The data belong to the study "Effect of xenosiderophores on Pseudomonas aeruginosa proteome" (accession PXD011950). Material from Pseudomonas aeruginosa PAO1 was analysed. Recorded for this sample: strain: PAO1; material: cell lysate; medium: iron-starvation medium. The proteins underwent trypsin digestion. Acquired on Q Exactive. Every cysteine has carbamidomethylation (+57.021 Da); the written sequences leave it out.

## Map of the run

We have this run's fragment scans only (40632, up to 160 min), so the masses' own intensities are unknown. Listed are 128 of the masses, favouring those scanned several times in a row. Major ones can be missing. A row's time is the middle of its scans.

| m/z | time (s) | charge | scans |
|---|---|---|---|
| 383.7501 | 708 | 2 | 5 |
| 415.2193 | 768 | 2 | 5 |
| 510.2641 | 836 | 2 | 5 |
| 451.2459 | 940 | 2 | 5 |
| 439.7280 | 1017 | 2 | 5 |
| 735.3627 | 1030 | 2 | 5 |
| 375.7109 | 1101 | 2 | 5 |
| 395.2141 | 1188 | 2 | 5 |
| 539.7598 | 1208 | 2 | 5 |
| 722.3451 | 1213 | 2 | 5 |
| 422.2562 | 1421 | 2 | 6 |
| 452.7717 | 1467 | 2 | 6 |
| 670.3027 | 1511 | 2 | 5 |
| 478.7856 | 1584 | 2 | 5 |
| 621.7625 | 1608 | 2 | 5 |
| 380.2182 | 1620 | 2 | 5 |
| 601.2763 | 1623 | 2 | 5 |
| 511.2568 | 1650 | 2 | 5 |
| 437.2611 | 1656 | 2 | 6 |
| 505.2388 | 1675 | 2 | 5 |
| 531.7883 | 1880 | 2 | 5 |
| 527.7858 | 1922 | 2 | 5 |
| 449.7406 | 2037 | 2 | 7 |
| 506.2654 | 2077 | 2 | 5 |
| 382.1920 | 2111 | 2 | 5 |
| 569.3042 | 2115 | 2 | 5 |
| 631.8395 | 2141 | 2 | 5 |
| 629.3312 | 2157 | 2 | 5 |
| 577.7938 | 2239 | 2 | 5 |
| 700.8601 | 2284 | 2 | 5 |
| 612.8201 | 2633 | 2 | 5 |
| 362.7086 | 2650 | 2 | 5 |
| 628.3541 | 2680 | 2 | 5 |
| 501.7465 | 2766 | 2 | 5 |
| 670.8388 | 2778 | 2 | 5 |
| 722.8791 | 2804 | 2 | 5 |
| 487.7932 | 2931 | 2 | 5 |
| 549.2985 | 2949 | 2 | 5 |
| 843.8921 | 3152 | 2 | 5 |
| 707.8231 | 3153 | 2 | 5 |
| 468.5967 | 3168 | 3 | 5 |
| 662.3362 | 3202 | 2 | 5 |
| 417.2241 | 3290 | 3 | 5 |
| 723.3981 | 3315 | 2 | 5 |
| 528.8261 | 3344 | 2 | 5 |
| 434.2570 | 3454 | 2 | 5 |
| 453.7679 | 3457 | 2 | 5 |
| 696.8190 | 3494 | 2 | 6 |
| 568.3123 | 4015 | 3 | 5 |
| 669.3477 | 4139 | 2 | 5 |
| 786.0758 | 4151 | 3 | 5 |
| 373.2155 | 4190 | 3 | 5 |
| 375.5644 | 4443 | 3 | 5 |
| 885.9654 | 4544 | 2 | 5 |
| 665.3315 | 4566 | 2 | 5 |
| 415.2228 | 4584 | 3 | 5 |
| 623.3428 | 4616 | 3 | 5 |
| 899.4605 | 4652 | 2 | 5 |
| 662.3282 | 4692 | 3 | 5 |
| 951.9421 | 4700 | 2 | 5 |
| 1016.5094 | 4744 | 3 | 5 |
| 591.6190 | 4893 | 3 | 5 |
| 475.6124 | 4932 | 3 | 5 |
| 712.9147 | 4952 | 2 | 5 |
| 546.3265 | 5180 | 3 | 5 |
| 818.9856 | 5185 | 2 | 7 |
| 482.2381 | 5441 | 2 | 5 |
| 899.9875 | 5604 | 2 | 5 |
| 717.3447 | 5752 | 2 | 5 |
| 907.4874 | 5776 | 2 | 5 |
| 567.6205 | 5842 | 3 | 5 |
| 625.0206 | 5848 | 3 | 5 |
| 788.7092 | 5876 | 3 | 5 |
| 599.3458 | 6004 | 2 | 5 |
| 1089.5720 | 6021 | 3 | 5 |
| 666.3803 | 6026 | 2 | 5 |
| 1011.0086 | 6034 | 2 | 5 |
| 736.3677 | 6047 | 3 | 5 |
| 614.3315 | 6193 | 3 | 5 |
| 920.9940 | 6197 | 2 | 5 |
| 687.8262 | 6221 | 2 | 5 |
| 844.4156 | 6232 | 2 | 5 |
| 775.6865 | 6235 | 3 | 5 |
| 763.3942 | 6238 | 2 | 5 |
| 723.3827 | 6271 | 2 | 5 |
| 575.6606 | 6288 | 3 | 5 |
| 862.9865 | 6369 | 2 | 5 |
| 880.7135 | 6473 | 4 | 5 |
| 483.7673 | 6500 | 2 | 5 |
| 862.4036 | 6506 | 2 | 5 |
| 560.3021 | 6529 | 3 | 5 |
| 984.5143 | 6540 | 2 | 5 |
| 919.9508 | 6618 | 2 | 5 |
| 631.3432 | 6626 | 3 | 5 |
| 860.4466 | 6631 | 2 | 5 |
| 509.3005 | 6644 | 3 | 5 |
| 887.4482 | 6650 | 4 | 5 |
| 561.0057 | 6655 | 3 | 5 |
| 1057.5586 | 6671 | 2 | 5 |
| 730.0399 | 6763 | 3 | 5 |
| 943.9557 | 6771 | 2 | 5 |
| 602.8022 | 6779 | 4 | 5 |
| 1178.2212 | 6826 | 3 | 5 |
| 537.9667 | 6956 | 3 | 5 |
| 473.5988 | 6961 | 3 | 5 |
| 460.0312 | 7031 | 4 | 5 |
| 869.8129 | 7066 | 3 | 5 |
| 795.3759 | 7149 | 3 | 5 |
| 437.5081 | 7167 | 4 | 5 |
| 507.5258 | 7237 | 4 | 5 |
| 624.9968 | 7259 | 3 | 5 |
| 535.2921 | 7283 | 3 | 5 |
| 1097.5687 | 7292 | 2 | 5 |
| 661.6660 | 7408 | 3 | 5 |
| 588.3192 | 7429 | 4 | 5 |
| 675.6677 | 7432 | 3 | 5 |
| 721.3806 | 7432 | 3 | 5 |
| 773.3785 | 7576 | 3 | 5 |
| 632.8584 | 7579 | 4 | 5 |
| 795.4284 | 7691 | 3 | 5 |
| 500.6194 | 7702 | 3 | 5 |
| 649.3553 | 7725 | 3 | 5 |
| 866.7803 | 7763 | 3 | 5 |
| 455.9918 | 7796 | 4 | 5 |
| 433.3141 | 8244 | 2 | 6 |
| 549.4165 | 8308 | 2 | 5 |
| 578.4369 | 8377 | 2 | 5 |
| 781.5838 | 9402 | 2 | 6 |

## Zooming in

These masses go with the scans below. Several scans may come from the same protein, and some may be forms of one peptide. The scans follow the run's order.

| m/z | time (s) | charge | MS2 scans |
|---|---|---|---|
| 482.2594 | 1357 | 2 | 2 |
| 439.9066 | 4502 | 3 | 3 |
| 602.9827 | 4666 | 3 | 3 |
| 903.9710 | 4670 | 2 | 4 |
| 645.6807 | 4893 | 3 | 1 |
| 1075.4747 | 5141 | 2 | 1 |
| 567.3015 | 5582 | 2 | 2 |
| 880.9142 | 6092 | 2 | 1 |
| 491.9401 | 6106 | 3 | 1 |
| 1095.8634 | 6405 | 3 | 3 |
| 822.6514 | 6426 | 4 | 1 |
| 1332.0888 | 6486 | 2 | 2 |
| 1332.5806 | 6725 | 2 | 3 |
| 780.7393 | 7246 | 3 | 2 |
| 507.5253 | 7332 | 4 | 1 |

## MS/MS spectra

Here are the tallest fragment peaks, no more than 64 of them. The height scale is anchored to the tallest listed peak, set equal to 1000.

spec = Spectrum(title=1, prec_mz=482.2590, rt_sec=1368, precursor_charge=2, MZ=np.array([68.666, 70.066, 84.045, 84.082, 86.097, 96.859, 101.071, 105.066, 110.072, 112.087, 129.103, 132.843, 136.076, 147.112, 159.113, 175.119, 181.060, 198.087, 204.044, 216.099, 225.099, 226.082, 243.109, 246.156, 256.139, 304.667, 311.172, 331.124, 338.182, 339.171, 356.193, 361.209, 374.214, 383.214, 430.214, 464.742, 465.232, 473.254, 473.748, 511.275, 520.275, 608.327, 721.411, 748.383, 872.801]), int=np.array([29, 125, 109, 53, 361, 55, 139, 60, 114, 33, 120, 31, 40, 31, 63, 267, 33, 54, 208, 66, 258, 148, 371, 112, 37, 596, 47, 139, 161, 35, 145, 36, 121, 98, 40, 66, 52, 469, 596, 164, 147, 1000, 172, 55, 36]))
Match: QNLPHQAR, probability 99%
Source protein: Transketolase (tktA, Q9I5Y8)
Annotation: imm. P = 70.066; imm. Q-NH3 = 84.045; imm. L/I = 86.097; a1 = 101.071; imm. H = 110.072; imm. R-NH3 = 112.087; y1 = 175.119; b2-H2O = 225.099; b2-NH3 = 226.082; b2 = 243.109; y2 = 246.156; y4^2 = 256.139; y5^2 = 304.667; b3-H2O = 338.182; b3 = 356.193; y6^2 = 361.209; y3 = 374.214; prec-H2O^2 = 473.254; prec-NH3^2 = 473.748; y4 = 511.275; y5 = 608.327; y6 = 721.411

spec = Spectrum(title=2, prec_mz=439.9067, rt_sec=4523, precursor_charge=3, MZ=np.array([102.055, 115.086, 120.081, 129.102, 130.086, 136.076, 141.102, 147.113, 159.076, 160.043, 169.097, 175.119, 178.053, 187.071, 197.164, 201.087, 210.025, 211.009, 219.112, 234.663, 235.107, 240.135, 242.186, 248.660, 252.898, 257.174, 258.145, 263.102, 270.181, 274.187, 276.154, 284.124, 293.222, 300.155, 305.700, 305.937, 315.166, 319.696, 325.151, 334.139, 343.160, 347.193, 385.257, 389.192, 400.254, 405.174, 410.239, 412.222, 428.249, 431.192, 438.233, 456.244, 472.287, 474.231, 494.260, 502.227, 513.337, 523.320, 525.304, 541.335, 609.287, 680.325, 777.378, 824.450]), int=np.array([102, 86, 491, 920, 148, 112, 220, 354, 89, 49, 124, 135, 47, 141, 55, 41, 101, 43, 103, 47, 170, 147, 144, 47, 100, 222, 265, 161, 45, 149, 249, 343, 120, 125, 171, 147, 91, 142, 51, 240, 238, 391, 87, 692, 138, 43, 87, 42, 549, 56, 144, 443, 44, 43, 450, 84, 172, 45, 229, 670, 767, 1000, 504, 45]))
Match: LKGELPADFAEK, probability 99%
Source protein: Transketolase (tktA, Q9I5Y8)
Annotation: imm. E = 102.055; imm. F = 120.081; y1-H2O = 129.102; y1-NH3 = 130.086; b3-H2O^2 = 141.102; y1 = 147.113; int(GE-CO) = 159.076; int(PA) = 169.097; int(GE) = 187.071; int(AE) = 201.087; int(FA) = 219.112; int(DF-CO) = 235.107; b2 = 242.186; y2-H2O = 258.145; int(DF) = 263.102; y2 = 276.154; int(PAD) = 284.124; int(GEL) = 300.155; int(KGE) = 315.166; b6^2 = 319.696; int(ADF) = 334.139; y3 = 347.193; y7^2 = 389.192; a4 = 400.254; int(ADFA) = 405.174; b4-H2O = 410.239; b4 = 428.249; int(PADF) = 431.192; y4 = 494.260; int(PADFA) = 502.227; a5 = 513.337; b5-H2O = 523.320; b5 = 541.335; y5 = 609.287; y6 = 680.325; y7 = 777.378; b8 = 824.450

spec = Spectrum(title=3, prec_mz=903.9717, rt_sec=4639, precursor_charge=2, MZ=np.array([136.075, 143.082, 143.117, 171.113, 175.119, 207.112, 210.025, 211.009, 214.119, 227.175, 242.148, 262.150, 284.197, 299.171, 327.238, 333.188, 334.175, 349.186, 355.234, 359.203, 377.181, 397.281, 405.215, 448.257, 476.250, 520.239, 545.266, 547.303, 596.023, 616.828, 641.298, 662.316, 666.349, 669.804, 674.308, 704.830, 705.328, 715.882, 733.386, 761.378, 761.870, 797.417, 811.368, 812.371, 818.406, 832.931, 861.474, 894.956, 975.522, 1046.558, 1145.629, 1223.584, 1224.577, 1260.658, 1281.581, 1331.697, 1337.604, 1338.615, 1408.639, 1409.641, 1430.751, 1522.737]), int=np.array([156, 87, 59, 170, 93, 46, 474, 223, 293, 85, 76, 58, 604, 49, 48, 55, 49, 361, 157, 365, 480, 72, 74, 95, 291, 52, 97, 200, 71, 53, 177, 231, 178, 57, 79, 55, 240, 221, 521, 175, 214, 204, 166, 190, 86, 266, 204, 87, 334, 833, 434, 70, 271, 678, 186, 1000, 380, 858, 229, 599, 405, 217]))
Match: AAAYVADVANKGETIASR, probability 99%
Source protein: Transketolase (tktA, Q9I5Y8)
Annotation: imm. Y = 136.075; b2 = 143.082; y1 = 175.119; b3 = 214.119; y2 = 262.150; y3 = 333.188; int(AYV) = 334.175; a4 = 349.186; b4 = 377.181; int(AAYV) = 405.215; a5 = 448.257; b5 = 476.250; b7 = 662.316; y13^2 = 666.349; y14^2 = 715.882; y7 = 733.386; b8 = 761.378; y15^2 = 797.417; y16^2 = 832.931; y8 = 861.474; prec-H2O^2 = 894.956; y9 = 975.522; y10 = 1046.558; y11 = 1145.629; y12 = 1260.658; y13 = 1331.697; y14 = 1430.751
Probable second peptide in the scan: GIILAGGPESVHEADSPR/2 at m/z 902.96, with b2 = 171.113; b3 = 284.197; y3 = 359.203; b4 = 397.281; y5 = 545.266; y6 = 674.308; y7 = 811.368; y13 = 1337.604; y14 = 1408.639

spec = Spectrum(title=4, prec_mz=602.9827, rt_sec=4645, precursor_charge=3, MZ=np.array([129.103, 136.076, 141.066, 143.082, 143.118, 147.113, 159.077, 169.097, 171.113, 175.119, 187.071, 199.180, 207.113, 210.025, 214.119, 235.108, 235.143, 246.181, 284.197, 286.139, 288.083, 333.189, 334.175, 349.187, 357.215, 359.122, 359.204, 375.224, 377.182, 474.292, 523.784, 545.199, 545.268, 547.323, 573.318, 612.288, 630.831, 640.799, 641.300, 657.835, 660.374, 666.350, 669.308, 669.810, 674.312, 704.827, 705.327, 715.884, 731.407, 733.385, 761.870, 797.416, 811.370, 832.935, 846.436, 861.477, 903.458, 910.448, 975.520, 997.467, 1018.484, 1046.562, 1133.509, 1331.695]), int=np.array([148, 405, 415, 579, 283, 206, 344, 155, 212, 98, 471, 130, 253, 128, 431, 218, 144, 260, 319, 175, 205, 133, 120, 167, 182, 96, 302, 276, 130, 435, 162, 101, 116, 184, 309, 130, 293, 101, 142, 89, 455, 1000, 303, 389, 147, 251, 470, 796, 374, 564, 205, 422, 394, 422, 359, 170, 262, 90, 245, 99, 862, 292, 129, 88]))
The same neutral mass as scan 3, in a different charge state and at about the same time. The peaks in common include scan 3's y8, y9, y10, y13, y13^2, y14^2, y15^2 and y16^2.
Match: AAAYVADVANKGETIASR, probability 99%
Source protein: Transketolase (tktA, Q9I5Y8)
Annotation: imm. Y = 136.076; b2 = 143.082; y1 = 175.119; b3 = 214.119; int(VAD) = 286.139; y3 = 333.189; int(AYV) = 334.175; a4 = 349.187; b4 = 377.182; y10^2 = 523.784; y5 = 547.323; y11^2 = 573.318; y12^2 = 630.831; y13-NH3^2 = 657.835; y13^2 = 666.350; y14^2 = 715.884; y7 = 733.385; y15^2 = 797.416; y16^2 = 832.935; y8 = 861.477; y9 = 975.520; y10 = 1046.562; y13 = 1331.695
Probable second peptide in the scan: GIILAGGPESVHEADSPR/3 at m/z 602.31, with b2 = 171.113; b3 = 284.197; y3 = 359.204; y5 = 545.268; y6 = 674.312; y7 = 811.370; y9 = 997.467

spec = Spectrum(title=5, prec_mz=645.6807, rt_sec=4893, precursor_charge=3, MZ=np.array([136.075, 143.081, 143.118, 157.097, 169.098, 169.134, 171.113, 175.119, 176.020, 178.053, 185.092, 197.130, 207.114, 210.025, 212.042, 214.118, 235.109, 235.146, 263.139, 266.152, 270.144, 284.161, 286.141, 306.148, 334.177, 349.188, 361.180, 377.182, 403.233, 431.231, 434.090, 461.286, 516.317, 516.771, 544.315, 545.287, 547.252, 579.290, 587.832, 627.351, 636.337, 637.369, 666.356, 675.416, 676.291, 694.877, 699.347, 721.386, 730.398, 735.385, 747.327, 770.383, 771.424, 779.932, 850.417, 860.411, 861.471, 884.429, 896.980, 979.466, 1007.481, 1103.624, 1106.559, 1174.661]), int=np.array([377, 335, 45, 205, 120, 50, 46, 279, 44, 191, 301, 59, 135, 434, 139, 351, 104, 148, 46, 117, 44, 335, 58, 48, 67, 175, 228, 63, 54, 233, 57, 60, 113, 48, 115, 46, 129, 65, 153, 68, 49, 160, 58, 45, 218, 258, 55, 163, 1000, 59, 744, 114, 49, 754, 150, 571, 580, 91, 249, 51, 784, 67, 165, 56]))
Compared with scan 3, this peptide measures about 128.09 Da heavier. The peaks in common include that scan's b2, b3 and b4. Moved by the same mass, divided by the ion's charge: scan 3's y3 to 461.286 (y4 here), y7 to 861.471 (y8 here), y9 to 1103.624 (y10 here), y10 to 1174.661 (y11 here), y13^2 to 730.398 (y14^2 here).
Match: AAAYVADVANKGETIASRK, probability 99%
Source protein: Transketolase (tktA, Q9I5Y8)
Annotation: imm. Y = 136.075; b2 = 143.081; b3 = 214.118; int(VAD) = 286.141; int(AAY) = 306.148; int(AYV) = 334.177; a4 = 349.188; b4 = 377.182; y4 = 461.286; y11^2 = 587.832; y12^2 = 637.369; y6 = 675.416; y13^2 = 694.877; y14-H2O^2 = 721.386; y14^2 = 730.398; y15-NH3^2 = 771.424; y15^2 = 779.932; y8 = 861.471; y17^2 = 896.980; y10 = 1103.624; y11 = 1174.661

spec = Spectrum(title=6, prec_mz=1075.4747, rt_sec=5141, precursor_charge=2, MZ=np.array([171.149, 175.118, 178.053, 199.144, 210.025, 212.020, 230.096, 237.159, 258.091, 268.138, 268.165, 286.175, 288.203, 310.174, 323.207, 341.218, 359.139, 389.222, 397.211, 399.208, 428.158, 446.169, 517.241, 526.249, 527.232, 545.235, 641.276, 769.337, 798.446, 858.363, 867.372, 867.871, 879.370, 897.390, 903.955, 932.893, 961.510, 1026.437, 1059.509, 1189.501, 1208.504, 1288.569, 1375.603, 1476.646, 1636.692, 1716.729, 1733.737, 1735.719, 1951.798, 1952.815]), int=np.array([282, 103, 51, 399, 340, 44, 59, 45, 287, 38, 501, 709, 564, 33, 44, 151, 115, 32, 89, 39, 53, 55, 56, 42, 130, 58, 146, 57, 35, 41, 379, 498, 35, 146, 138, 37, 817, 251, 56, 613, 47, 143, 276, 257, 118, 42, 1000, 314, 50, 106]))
Match: VVSMPCTSVYEQQDESYK, probability 99%
Source protein: Transketolase (tktA, Q9I5Y8)
Annotation: a2 = 171.149; b2 = 199.144; int(PC-CO) = 230.096; int(PC) = 258.091; b3-H2O = 268.165; b3 = 286.175; y2 = 310.174; int(PCT) = 359.139; y3 = 397.211; b4-H2O = 399.208; int(PCTS) = 446.169; y4 = 526.249; int(PCTSV) = 545.235; y5 = 641.276; y6 = 769.337; y14-H2O^2 = 858.363; y14^2 = 867.372; y14^2 M+1 = 867.871; y7-H2O = 879.370; y7 = 897.390; y15^2 = 932.893; y8 = 1026.437; y9 = 1189.501; y10 = 1288.569; y11 = 1375.603; y12 = 1476.646; y13 = 1636.692; y14-NH3 = 1716.729; y14 = 1733.737; b15-H2O = 1735.719; y16 = 1951.798; y16 M+1 = 1952.815

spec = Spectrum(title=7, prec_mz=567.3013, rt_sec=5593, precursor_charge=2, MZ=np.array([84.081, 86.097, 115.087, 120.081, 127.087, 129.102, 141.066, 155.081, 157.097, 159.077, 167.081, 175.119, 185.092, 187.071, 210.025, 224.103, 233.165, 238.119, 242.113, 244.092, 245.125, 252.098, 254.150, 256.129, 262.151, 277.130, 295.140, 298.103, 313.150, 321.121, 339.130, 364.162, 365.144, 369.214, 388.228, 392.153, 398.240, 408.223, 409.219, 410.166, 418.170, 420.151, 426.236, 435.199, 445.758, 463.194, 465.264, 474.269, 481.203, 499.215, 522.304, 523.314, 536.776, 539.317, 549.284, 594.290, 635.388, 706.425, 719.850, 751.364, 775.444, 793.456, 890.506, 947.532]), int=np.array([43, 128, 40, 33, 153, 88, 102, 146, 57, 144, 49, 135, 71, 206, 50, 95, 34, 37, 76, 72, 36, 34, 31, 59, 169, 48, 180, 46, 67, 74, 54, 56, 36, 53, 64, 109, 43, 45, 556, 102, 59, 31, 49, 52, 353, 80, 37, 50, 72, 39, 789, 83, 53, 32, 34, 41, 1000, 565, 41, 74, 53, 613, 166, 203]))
Match: ADGPSALIFSR, probability 99%
Source protein: Transketolase (tktA, Q9I5Y8)
Annotation: imm. L/I = 86.097; imm. F = 120.081; int(GP-CO) = 127.087; int(GP) = 155.081; int(PS-CO) = 157.097; a2 = 159.077; int(PS-H2O) = 167.081; y1 = 175.119; int(PS) = 185.092; b2 = 187.071; int(GPS-H2O) = 224.103; int(PSA-H2O) = 238.119; int(GPS) = 242.113; b3 = 244.092; y2-NH3 = 245.125; int(PSA) = 256.129; y2 = 262.151; int(GPSA) = 313.150; int(PSAL) = 369.214; y7-H2O^2 = 388.228; y3 = 409.219; b5-H2O = 410.166; y8^2 = 445.758; y9-H2O^2 = 465.264; y9^2 = 474.269; b6-H2O = 481.203; b6 = 499.215; y4 = 522.304; b7-H2O = 594.290; y5 = 635.388; y6 = 706.425; y7-H2O = 775.444; y7 = 793.456; y8 = 890.506; y9 = 947.532

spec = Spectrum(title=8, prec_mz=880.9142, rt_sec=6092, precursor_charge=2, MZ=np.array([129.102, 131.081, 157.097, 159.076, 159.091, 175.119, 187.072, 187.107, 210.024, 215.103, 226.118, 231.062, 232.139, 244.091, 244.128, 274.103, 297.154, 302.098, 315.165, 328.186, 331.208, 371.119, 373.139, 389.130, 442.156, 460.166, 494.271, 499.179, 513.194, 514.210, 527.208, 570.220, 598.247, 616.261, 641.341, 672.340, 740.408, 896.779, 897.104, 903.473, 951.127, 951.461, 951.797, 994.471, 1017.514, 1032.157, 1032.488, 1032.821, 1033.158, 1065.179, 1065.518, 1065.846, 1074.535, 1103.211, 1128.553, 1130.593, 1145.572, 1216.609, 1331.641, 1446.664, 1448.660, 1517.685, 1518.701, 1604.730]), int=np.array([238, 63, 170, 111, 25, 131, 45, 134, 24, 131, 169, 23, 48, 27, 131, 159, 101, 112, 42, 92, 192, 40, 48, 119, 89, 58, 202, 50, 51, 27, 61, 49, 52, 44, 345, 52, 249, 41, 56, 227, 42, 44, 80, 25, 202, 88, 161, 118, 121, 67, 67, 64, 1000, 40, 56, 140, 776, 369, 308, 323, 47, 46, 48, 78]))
Match: GVSADDAAGNYVFYGVR, probability 99%
Source protein: Transketolase (tktA, Q9I5Y8)
Annotation: a2 = 129.102; int(SA-CO) = 131.081; b2 = 157.097; int(SA) = 159.076; y1 = 175.119; int(AD) = 187.072; int(VS) = 187.107; b3-H2O = 226.118; int(DD) = 231.062; b3 = 244.128; int(SAD) = 274.103; b4-H2O = 297.154; int(ADD) = 302.098; b4 = 315.165; y3 = 331.208; int(SADD) = 389.130; y4 = 494.271; b6-H2O = 527.208; b7-H2O = 598.247; b7 = 616.261; y5 = 641.341; y6 = 740.408; y7 = 903.473; y8 = 1017.514; y9 = 1074.535; y10-NH3 = 1128.553; y10 = 1145.572; y11 = 1216.609; y12 = 1331.641; y13 = 1446.664; y15 = 1604.730

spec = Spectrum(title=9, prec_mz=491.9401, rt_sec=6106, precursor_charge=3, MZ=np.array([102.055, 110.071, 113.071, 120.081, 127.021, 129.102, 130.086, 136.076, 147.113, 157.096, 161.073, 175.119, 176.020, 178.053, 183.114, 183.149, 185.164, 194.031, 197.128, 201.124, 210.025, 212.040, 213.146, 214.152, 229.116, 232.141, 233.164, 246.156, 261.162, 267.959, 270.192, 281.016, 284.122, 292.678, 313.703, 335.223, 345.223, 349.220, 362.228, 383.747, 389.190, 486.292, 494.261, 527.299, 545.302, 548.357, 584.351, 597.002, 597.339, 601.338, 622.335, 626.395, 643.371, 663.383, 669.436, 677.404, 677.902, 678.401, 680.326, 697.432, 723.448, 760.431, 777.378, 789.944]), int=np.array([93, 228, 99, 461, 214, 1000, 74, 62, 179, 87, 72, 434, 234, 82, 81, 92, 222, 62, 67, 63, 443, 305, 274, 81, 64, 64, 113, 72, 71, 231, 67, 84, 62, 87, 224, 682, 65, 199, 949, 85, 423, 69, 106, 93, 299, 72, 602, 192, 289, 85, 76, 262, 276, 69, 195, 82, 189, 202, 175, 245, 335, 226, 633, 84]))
Relative to scan 2, the neutral mass is about 156.10 Da heavier. Shared peaks include scan 2's y1, y4, y6, y7 and y7^2. Shifted by that mass: scan 2's b4 to 584.351 (b5 here), b5 to 697.432 (b6 here).
Match: RLKGELPADFAEK, probability 99%
Source protein: Transketolase (tktA, Q9I5Y8)
Annotation: imm. E = 102.055; imm. F = 120.081; y1-H2O = 129.102; y1-NH3 = 130.086; y1 = 147.113; b2 = 270.192; int(PAD) = 284.122; b5^2 = 292.678; b6^2 = 349.220; y7^2 = 389.190; y4 = 494.261; b5 = 584.351; a6 = 669.436; y6 = 680.326; b6 = 697.432; y7 = 777.378

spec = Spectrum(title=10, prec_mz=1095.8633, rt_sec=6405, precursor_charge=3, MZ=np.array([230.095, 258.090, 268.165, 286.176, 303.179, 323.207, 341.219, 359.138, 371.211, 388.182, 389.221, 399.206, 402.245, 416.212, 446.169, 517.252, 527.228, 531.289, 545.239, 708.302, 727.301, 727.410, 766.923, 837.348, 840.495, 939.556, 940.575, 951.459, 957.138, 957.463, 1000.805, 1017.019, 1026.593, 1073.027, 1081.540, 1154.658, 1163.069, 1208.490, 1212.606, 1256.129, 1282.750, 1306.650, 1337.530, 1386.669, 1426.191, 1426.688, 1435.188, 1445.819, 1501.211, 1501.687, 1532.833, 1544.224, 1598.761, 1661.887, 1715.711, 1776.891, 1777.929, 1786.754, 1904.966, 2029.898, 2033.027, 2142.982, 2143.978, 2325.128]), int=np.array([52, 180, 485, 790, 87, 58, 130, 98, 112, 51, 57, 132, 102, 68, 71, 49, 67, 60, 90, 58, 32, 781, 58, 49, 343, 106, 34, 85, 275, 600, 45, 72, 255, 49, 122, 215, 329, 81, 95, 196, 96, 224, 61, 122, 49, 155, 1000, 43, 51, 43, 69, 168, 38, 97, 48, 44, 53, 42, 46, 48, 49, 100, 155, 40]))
Against scan 6, the neutral mass is about 1135.63 Da heavier. Recurring here: that scan's b3. Shifted by that mass: scan 6's y2 to 1445.819 (y13 here), y3 to 1532.833 (y14 here), y4 to 1661.887 (y15 here), y6 to 1904.966 (y17 here), y7 to 2033.027 (y18 here).
Match: VVSMPCTSVYEQQDESYKQSVLPVEVGAR, probability 99%
Source protein: Transketolase (tktA, Q9I5Y8)
Annotation: int(PC-CO) = 230.095; int(PC) = 258.090; b3-H2O = 268.165; b3 = 286.176; y3 = 303.179; int(PCT) = 359.138; b4-H2O = 399.206; y4 = 402.245; int(PCTS) = 446.169; y5 = 531.289; int(PCTSV) = 545.239; int(PCTSVY) = 708.302; y7 = 727.410; y14^2 = 766.923; y8 = 840.495; y9 = 939.556; y26^3 = 1000.805; y18^2 = 1017.019; y10 = 1026.593; y19-NH3^2 = 1073.027; y19^2 = 1081.540; y11 = 1154.658; y20^2 = 1163.069; y21^2 = 1212.606; y22^2 = 1256.129; y12 = 1282.750; y23^2 = 1306.650; y24^2 = 1386.669; y25-H2O^2 = 1426.191; y25-NH3^2 = 1426.688; y25^2 = 1435.188; y13 = 1445.819; y14 = 1532.833; y27^2 = 1544.224; y15 = 1661.887; y17 = 1904.966; y18 = 2033.027; y20 = 2325.128

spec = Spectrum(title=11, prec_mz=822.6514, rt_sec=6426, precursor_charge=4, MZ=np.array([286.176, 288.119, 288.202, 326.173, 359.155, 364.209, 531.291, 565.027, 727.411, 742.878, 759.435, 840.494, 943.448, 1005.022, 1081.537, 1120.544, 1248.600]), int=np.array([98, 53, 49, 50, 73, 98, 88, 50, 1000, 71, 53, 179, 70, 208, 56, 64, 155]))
Match: VVSMPCTSVYEQQDESYKQSVLPVEVGAR via the M+2 peak, probability 60%
Source protein: Transketolase (tktA, Q9I5Y8), if the peptide is right
Annotation: b3 = 286.176; int(PVE) = 326.173; y7^2 = 364.209; y5 = 531.291; y7 = 727.411; y8 = 840.494; y19^2 = 1081.537

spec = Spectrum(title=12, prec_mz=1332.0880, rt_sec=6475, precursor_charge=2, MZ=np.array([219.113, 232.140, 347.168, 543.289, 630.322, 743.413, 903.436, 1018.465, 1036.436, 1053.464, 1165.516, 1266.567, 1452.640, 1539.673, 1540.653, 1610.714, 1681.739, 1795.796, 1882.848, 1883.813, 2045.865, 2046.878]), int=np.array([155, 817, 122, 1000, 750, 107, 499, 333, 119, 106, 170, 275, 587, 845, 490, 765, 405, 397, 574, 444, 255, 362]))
Match: AFVNGEYSNAASGETFDCLSPVDGR, probability 99%
Source protein: Probable aldehyde dehydrogenase (PA5312, Q9HTP2)
Annotation: b2 = 219.113; y2 = 232.140; y3 = 347.168; y5 = 543.289; y6 = 630.322; y7 = 743.413; y8 = 903.436; y9 = 1018.465; b10-NH3 = 1036.436; b10 = 1053.464; y10 = 1165.516; y11 = 1266.567; y13 = 1452.640; y14 = 1539.673; y15 = 1610.714; y16 = 1681.739; y17 = 1795.796; y18 = 1882.848; y19 = 2045.865; y19 M+1 = 2046.878

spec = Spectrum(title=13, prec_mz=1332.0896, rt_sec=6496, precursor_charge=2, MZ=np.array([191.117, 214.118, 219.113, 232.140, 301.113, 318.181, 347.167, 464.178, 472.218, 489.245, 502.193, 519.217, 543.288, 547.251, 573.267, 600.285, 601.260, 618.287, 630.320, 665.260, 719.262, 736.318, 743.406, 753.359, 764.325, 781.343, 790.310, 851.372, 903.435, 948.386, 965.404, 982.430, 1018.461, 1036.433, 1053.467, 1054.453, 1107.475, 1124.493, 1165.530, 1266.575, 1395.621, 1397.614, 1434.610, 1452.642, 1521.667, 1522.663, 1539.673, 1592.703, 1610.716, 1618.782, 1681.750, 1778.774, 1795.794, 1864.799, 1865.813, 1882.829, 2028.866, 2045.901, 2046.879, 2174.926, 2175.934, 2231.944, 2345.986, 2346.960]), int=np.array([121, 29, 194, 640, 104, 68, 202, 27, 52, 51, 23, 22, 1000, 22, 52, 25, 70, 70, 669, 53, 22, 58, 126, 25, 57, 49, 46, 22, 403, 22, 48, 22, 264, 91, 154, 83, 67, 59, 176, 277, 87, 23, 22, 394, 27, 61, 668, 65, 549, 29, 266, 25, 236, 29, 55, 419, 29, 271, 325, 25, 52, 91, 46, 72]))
Same precursor as scan 12 and at about the same time. Shared peaks include scan 12's y11, y13, y14, y15, y16, y17, y18 and y19.
Match: AFVNGEYSNAASGETFDCLSPVDGR, probability 99%
Source protein: Probable aldehyde dehydrogenase (PA5312, Q9HTP2)
Annotation: a2 = 191.117; int(VN) = 214.118; b2 = 219.113; y2 = 232.140; int(NGE) = 301.113; b3 = 318.181; y3 = 347.167; int(NGEY) = 464.178; b5-NH3 = 472.218; b5 = 489.245; y5 = 543.288; b6-NH3 = 601.260; b6 = 618.287; y6 = 630.320; y7 = 743.406; b7-NH3 = 764.325; y8 = 903.435; b9-NH3 = 965.404; b9 = 982.430; y9 = 1018.461; b10-NH3 = 1036.433; b10 = 1053.467; b11-NH3 = 1107.475; b11 = 1124.493; y10 = 1165.530; y11 = 1266.575; y12 = 1395.621; y13 = 1452.642; y14-H2O = 1521.667; y14 = 1539.673; y15-H2O = 1592.703; y15 = 1610.716; y16 = 1681.750; y17-NH3 = 1778.774; y17 = 1795.794; y18-H2O = 1864.799; y18-NH3 = 1865.813; y18 = 1882.829; y19-NH3 = 2028.866; y19 = 2045.901; y20 = 2174.926; y20 M+1 = 2175.934; y21 = 2231.944; y22 = 2345.986

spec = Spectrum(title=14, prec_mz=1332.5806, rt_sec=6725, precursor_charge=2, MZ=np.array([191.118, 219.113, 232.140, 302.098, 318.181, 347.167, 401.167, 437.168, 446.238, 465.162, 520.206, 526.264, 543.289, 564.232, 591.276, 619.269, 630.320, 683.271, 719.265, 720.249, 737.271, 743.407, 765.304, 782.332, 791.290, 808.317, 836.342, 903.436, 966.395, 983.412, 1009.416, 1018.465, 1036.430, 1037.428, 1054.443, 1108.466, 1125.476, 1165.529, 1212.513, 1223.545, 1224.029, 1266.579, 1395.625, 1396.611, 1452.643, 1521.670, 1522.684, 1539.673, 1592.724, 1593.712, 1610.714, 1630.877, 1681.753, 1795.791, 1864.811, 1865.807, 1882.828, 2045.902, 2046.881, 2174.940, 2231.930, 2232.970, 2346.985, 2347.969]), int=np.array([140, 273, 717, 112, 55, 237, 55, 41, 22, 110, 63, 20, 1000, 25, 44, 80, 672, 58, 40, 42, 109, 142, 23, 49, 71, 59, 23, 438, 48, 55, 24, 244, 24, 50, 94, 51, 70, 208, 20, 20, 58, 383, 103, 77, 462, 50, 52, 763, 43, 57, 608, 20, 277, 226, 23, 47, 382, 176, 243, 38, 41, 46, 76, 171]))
Match: AFVNGEYSDAASGETFDCLSPVDGR, probability 99%
Source protein: Probable aldehyde dehydrogenase (PA5312, Q9HTP2) (or a close relative)
Annotation: a2 = 191.118; b2 = 219.113; y2 = 232.140; b3 = 318.181; y3 = 347.167; int(GEYS) = 437.168; y4 = 446.238; y5-NH3 = 526.264; y5 = 543.289; y6 = 630.320; y7 = 743.407; y8 = 903.436; b9-NH3 = 966.395; b9 = 983.412; y9 = 1018.465; b10-H2O = 1036.430; b10-NH3 = 1037.428; b10 = 1054.443; b11-NH3 = 1108.466; b11 = 1125.476; y10 = 1165.529; b12 = 1212.513; y11 = 1266.579; y12 = 1395.625; y13 = 1452.643; y14-H2O = 1521.670; y14-H2O M+1 = 1522.684; y14 = 1539.673; y15 = 1610.714; y16 = 1681.753; y18-H2O = 1865.807; y19 = 2046.881; y22 = 2346.985

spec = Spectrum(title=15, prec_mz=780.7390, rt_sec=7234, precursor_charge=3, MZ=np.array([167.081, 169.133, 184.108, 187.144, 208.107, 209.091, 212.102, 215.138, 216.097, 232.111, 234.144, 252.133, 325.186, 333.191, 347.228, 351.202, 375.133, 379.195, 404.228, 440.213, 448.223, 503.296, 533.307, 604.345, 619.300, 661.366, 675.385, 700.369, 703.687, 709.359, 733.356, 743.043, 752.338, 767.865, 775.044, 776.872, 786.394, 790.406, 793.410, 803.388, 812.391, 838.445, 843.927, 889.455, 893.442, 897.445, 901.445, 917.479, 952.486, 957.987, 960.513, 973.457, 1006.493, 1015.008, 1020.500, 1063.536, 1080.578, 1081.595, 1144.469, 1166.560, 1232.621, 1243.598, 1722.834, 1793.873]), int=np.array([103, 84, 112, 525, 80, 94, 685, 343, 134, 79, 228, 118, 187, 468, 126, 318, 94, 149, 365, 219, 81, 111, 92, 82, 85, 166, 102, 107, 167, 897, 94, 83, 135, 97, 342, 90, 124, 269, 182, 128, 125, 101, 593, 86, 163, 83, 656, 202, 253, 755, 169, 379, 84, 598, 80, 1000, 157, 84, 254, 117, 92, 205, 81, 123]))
Match: LTPNLDTWRPADAVESAVAWK, probability 99%
Source protein: Transketolase (tktA, Q9I5Y8)
Annotation: int(PN-CO) = 184.108; a2 = 187.144; int(PN) = 212.102; b2 = 215.138; int(PNL) = 325.186; y2 = 333.191; y3 = 404.228; int(PNLD) = 440.213; y4 = 503.296; y6 = 661.366; y13^2 = 700.369; y19^3 = 709.359; y20^3 = 743.043; y7 = 790.406; y14^2 = 793.410; y15^2 = 843.927; y16^2 = 901.445; y17^2 = 957.987; y9 = 960.513; y18-NH3^2 = 1006.493; y18^2 = 1015.008; y19^2 = 1063.536

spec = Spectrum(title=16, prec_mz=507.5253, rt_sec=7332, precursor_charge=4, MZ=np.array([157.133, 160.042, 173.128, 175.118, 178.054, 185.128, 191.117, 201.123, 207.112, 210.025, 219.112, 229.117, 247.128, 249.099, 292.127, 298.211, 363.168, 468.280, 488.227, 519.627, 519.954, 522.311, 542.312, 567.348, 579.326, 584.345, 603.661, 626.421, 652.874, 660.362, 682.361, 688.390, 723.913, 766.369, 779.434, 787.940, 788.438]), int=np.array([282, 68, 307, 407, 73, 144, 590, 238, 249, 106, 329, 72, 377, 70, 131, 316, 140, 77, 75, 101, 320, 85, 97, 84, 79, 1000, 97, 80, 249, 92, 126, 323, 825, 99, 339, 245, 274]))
Match: FAAYQAAHPELAAELLRR, probability 90%
Source protein: Transketolase (tktA, Q9I5Y8)
Annotation: int(LA-CO) = 157.133; y1 = 175.118; int(LA) = 185.128; a2 = 191.117; b2 = 219.112; int(YQ) = 292.127; int(AYQ) = 363.168; y10^2 = 584.345; y16^3 = 603.661; y11^2 = 652.874; y12^2 = 688.390; y13^2 = 723.913; y14-NH3^2 = 779.434; y14^2 = 787.940; y14^2 M+1 = 788.438

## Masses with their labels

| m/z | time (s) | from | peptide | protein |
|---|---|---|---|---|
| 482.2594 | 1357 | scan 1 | QNLPHQAR | tktA |
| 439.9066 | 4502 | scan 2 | LKGELPADFAEK | tktA |
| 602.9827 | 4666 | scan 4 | AAAYVADVANKGETIASR | tktA |
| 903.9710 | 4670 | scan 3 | AAAYVADVANKGETIASR | tktA |
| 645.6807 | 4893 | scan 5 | AAAYVADVANKGETIASRK | tktA |
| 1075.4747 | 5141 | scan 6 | VVSMPCTSVYEQQDESYK | tktA |
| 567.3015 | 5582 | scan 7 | ADGPSALIFSR | tktA |
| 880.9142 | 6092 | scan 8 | GVSADDAAGNYVFYGVR | tktA |
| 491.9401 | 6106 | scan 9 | RLKGELPADFAEK | tktA |
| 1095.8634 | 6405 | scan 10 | VVSMPCTSVYEQQDESYKQSVLPVEVGAR | tktA |
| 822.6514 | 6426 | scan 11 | VVSMPCTSVYEQQDESYKQSVLPVEVGAR via the M+2 peak (uncertain) | tktA, if the peptide is right |
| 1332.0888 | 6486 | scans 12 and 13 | AFVNGEYSNAASGETFDCLSPVDGR | Probable aldehyde dehydrogenase (Q9HTP2) |
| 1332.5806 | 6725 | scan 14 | AFVNGEYSDAASGETFDCLSPVDGR | Probable aldehyde dehydrogenase (Q9HTP2) (or a close relative) |
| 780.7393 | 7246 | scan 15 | LTPNLDTWRPADAVESAVAWK | tktA |
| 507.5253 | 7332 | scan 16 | FAAYQAAHPELAAELLRR | tktA |

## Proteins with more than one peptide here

- Scans 1, 2, 3, 4, 5, 6, 7, 8, 9, 10, 15 and 16: 11 peptides of Transketolase (tktA, Q9I5Y8). These scans cover residues 310-358, 394-410, 484-504, 510-528 and 580-608 of its 665 residues. Scan 11 may belong here too.
- Scans 12, 13 and 14: 2 peptides of Probable aldehyde dehydrogenase (PA5312, Q9HTP2). These scans cover residues 22-46 of its 497 residues. 1 of the peptides could also come from a close relative.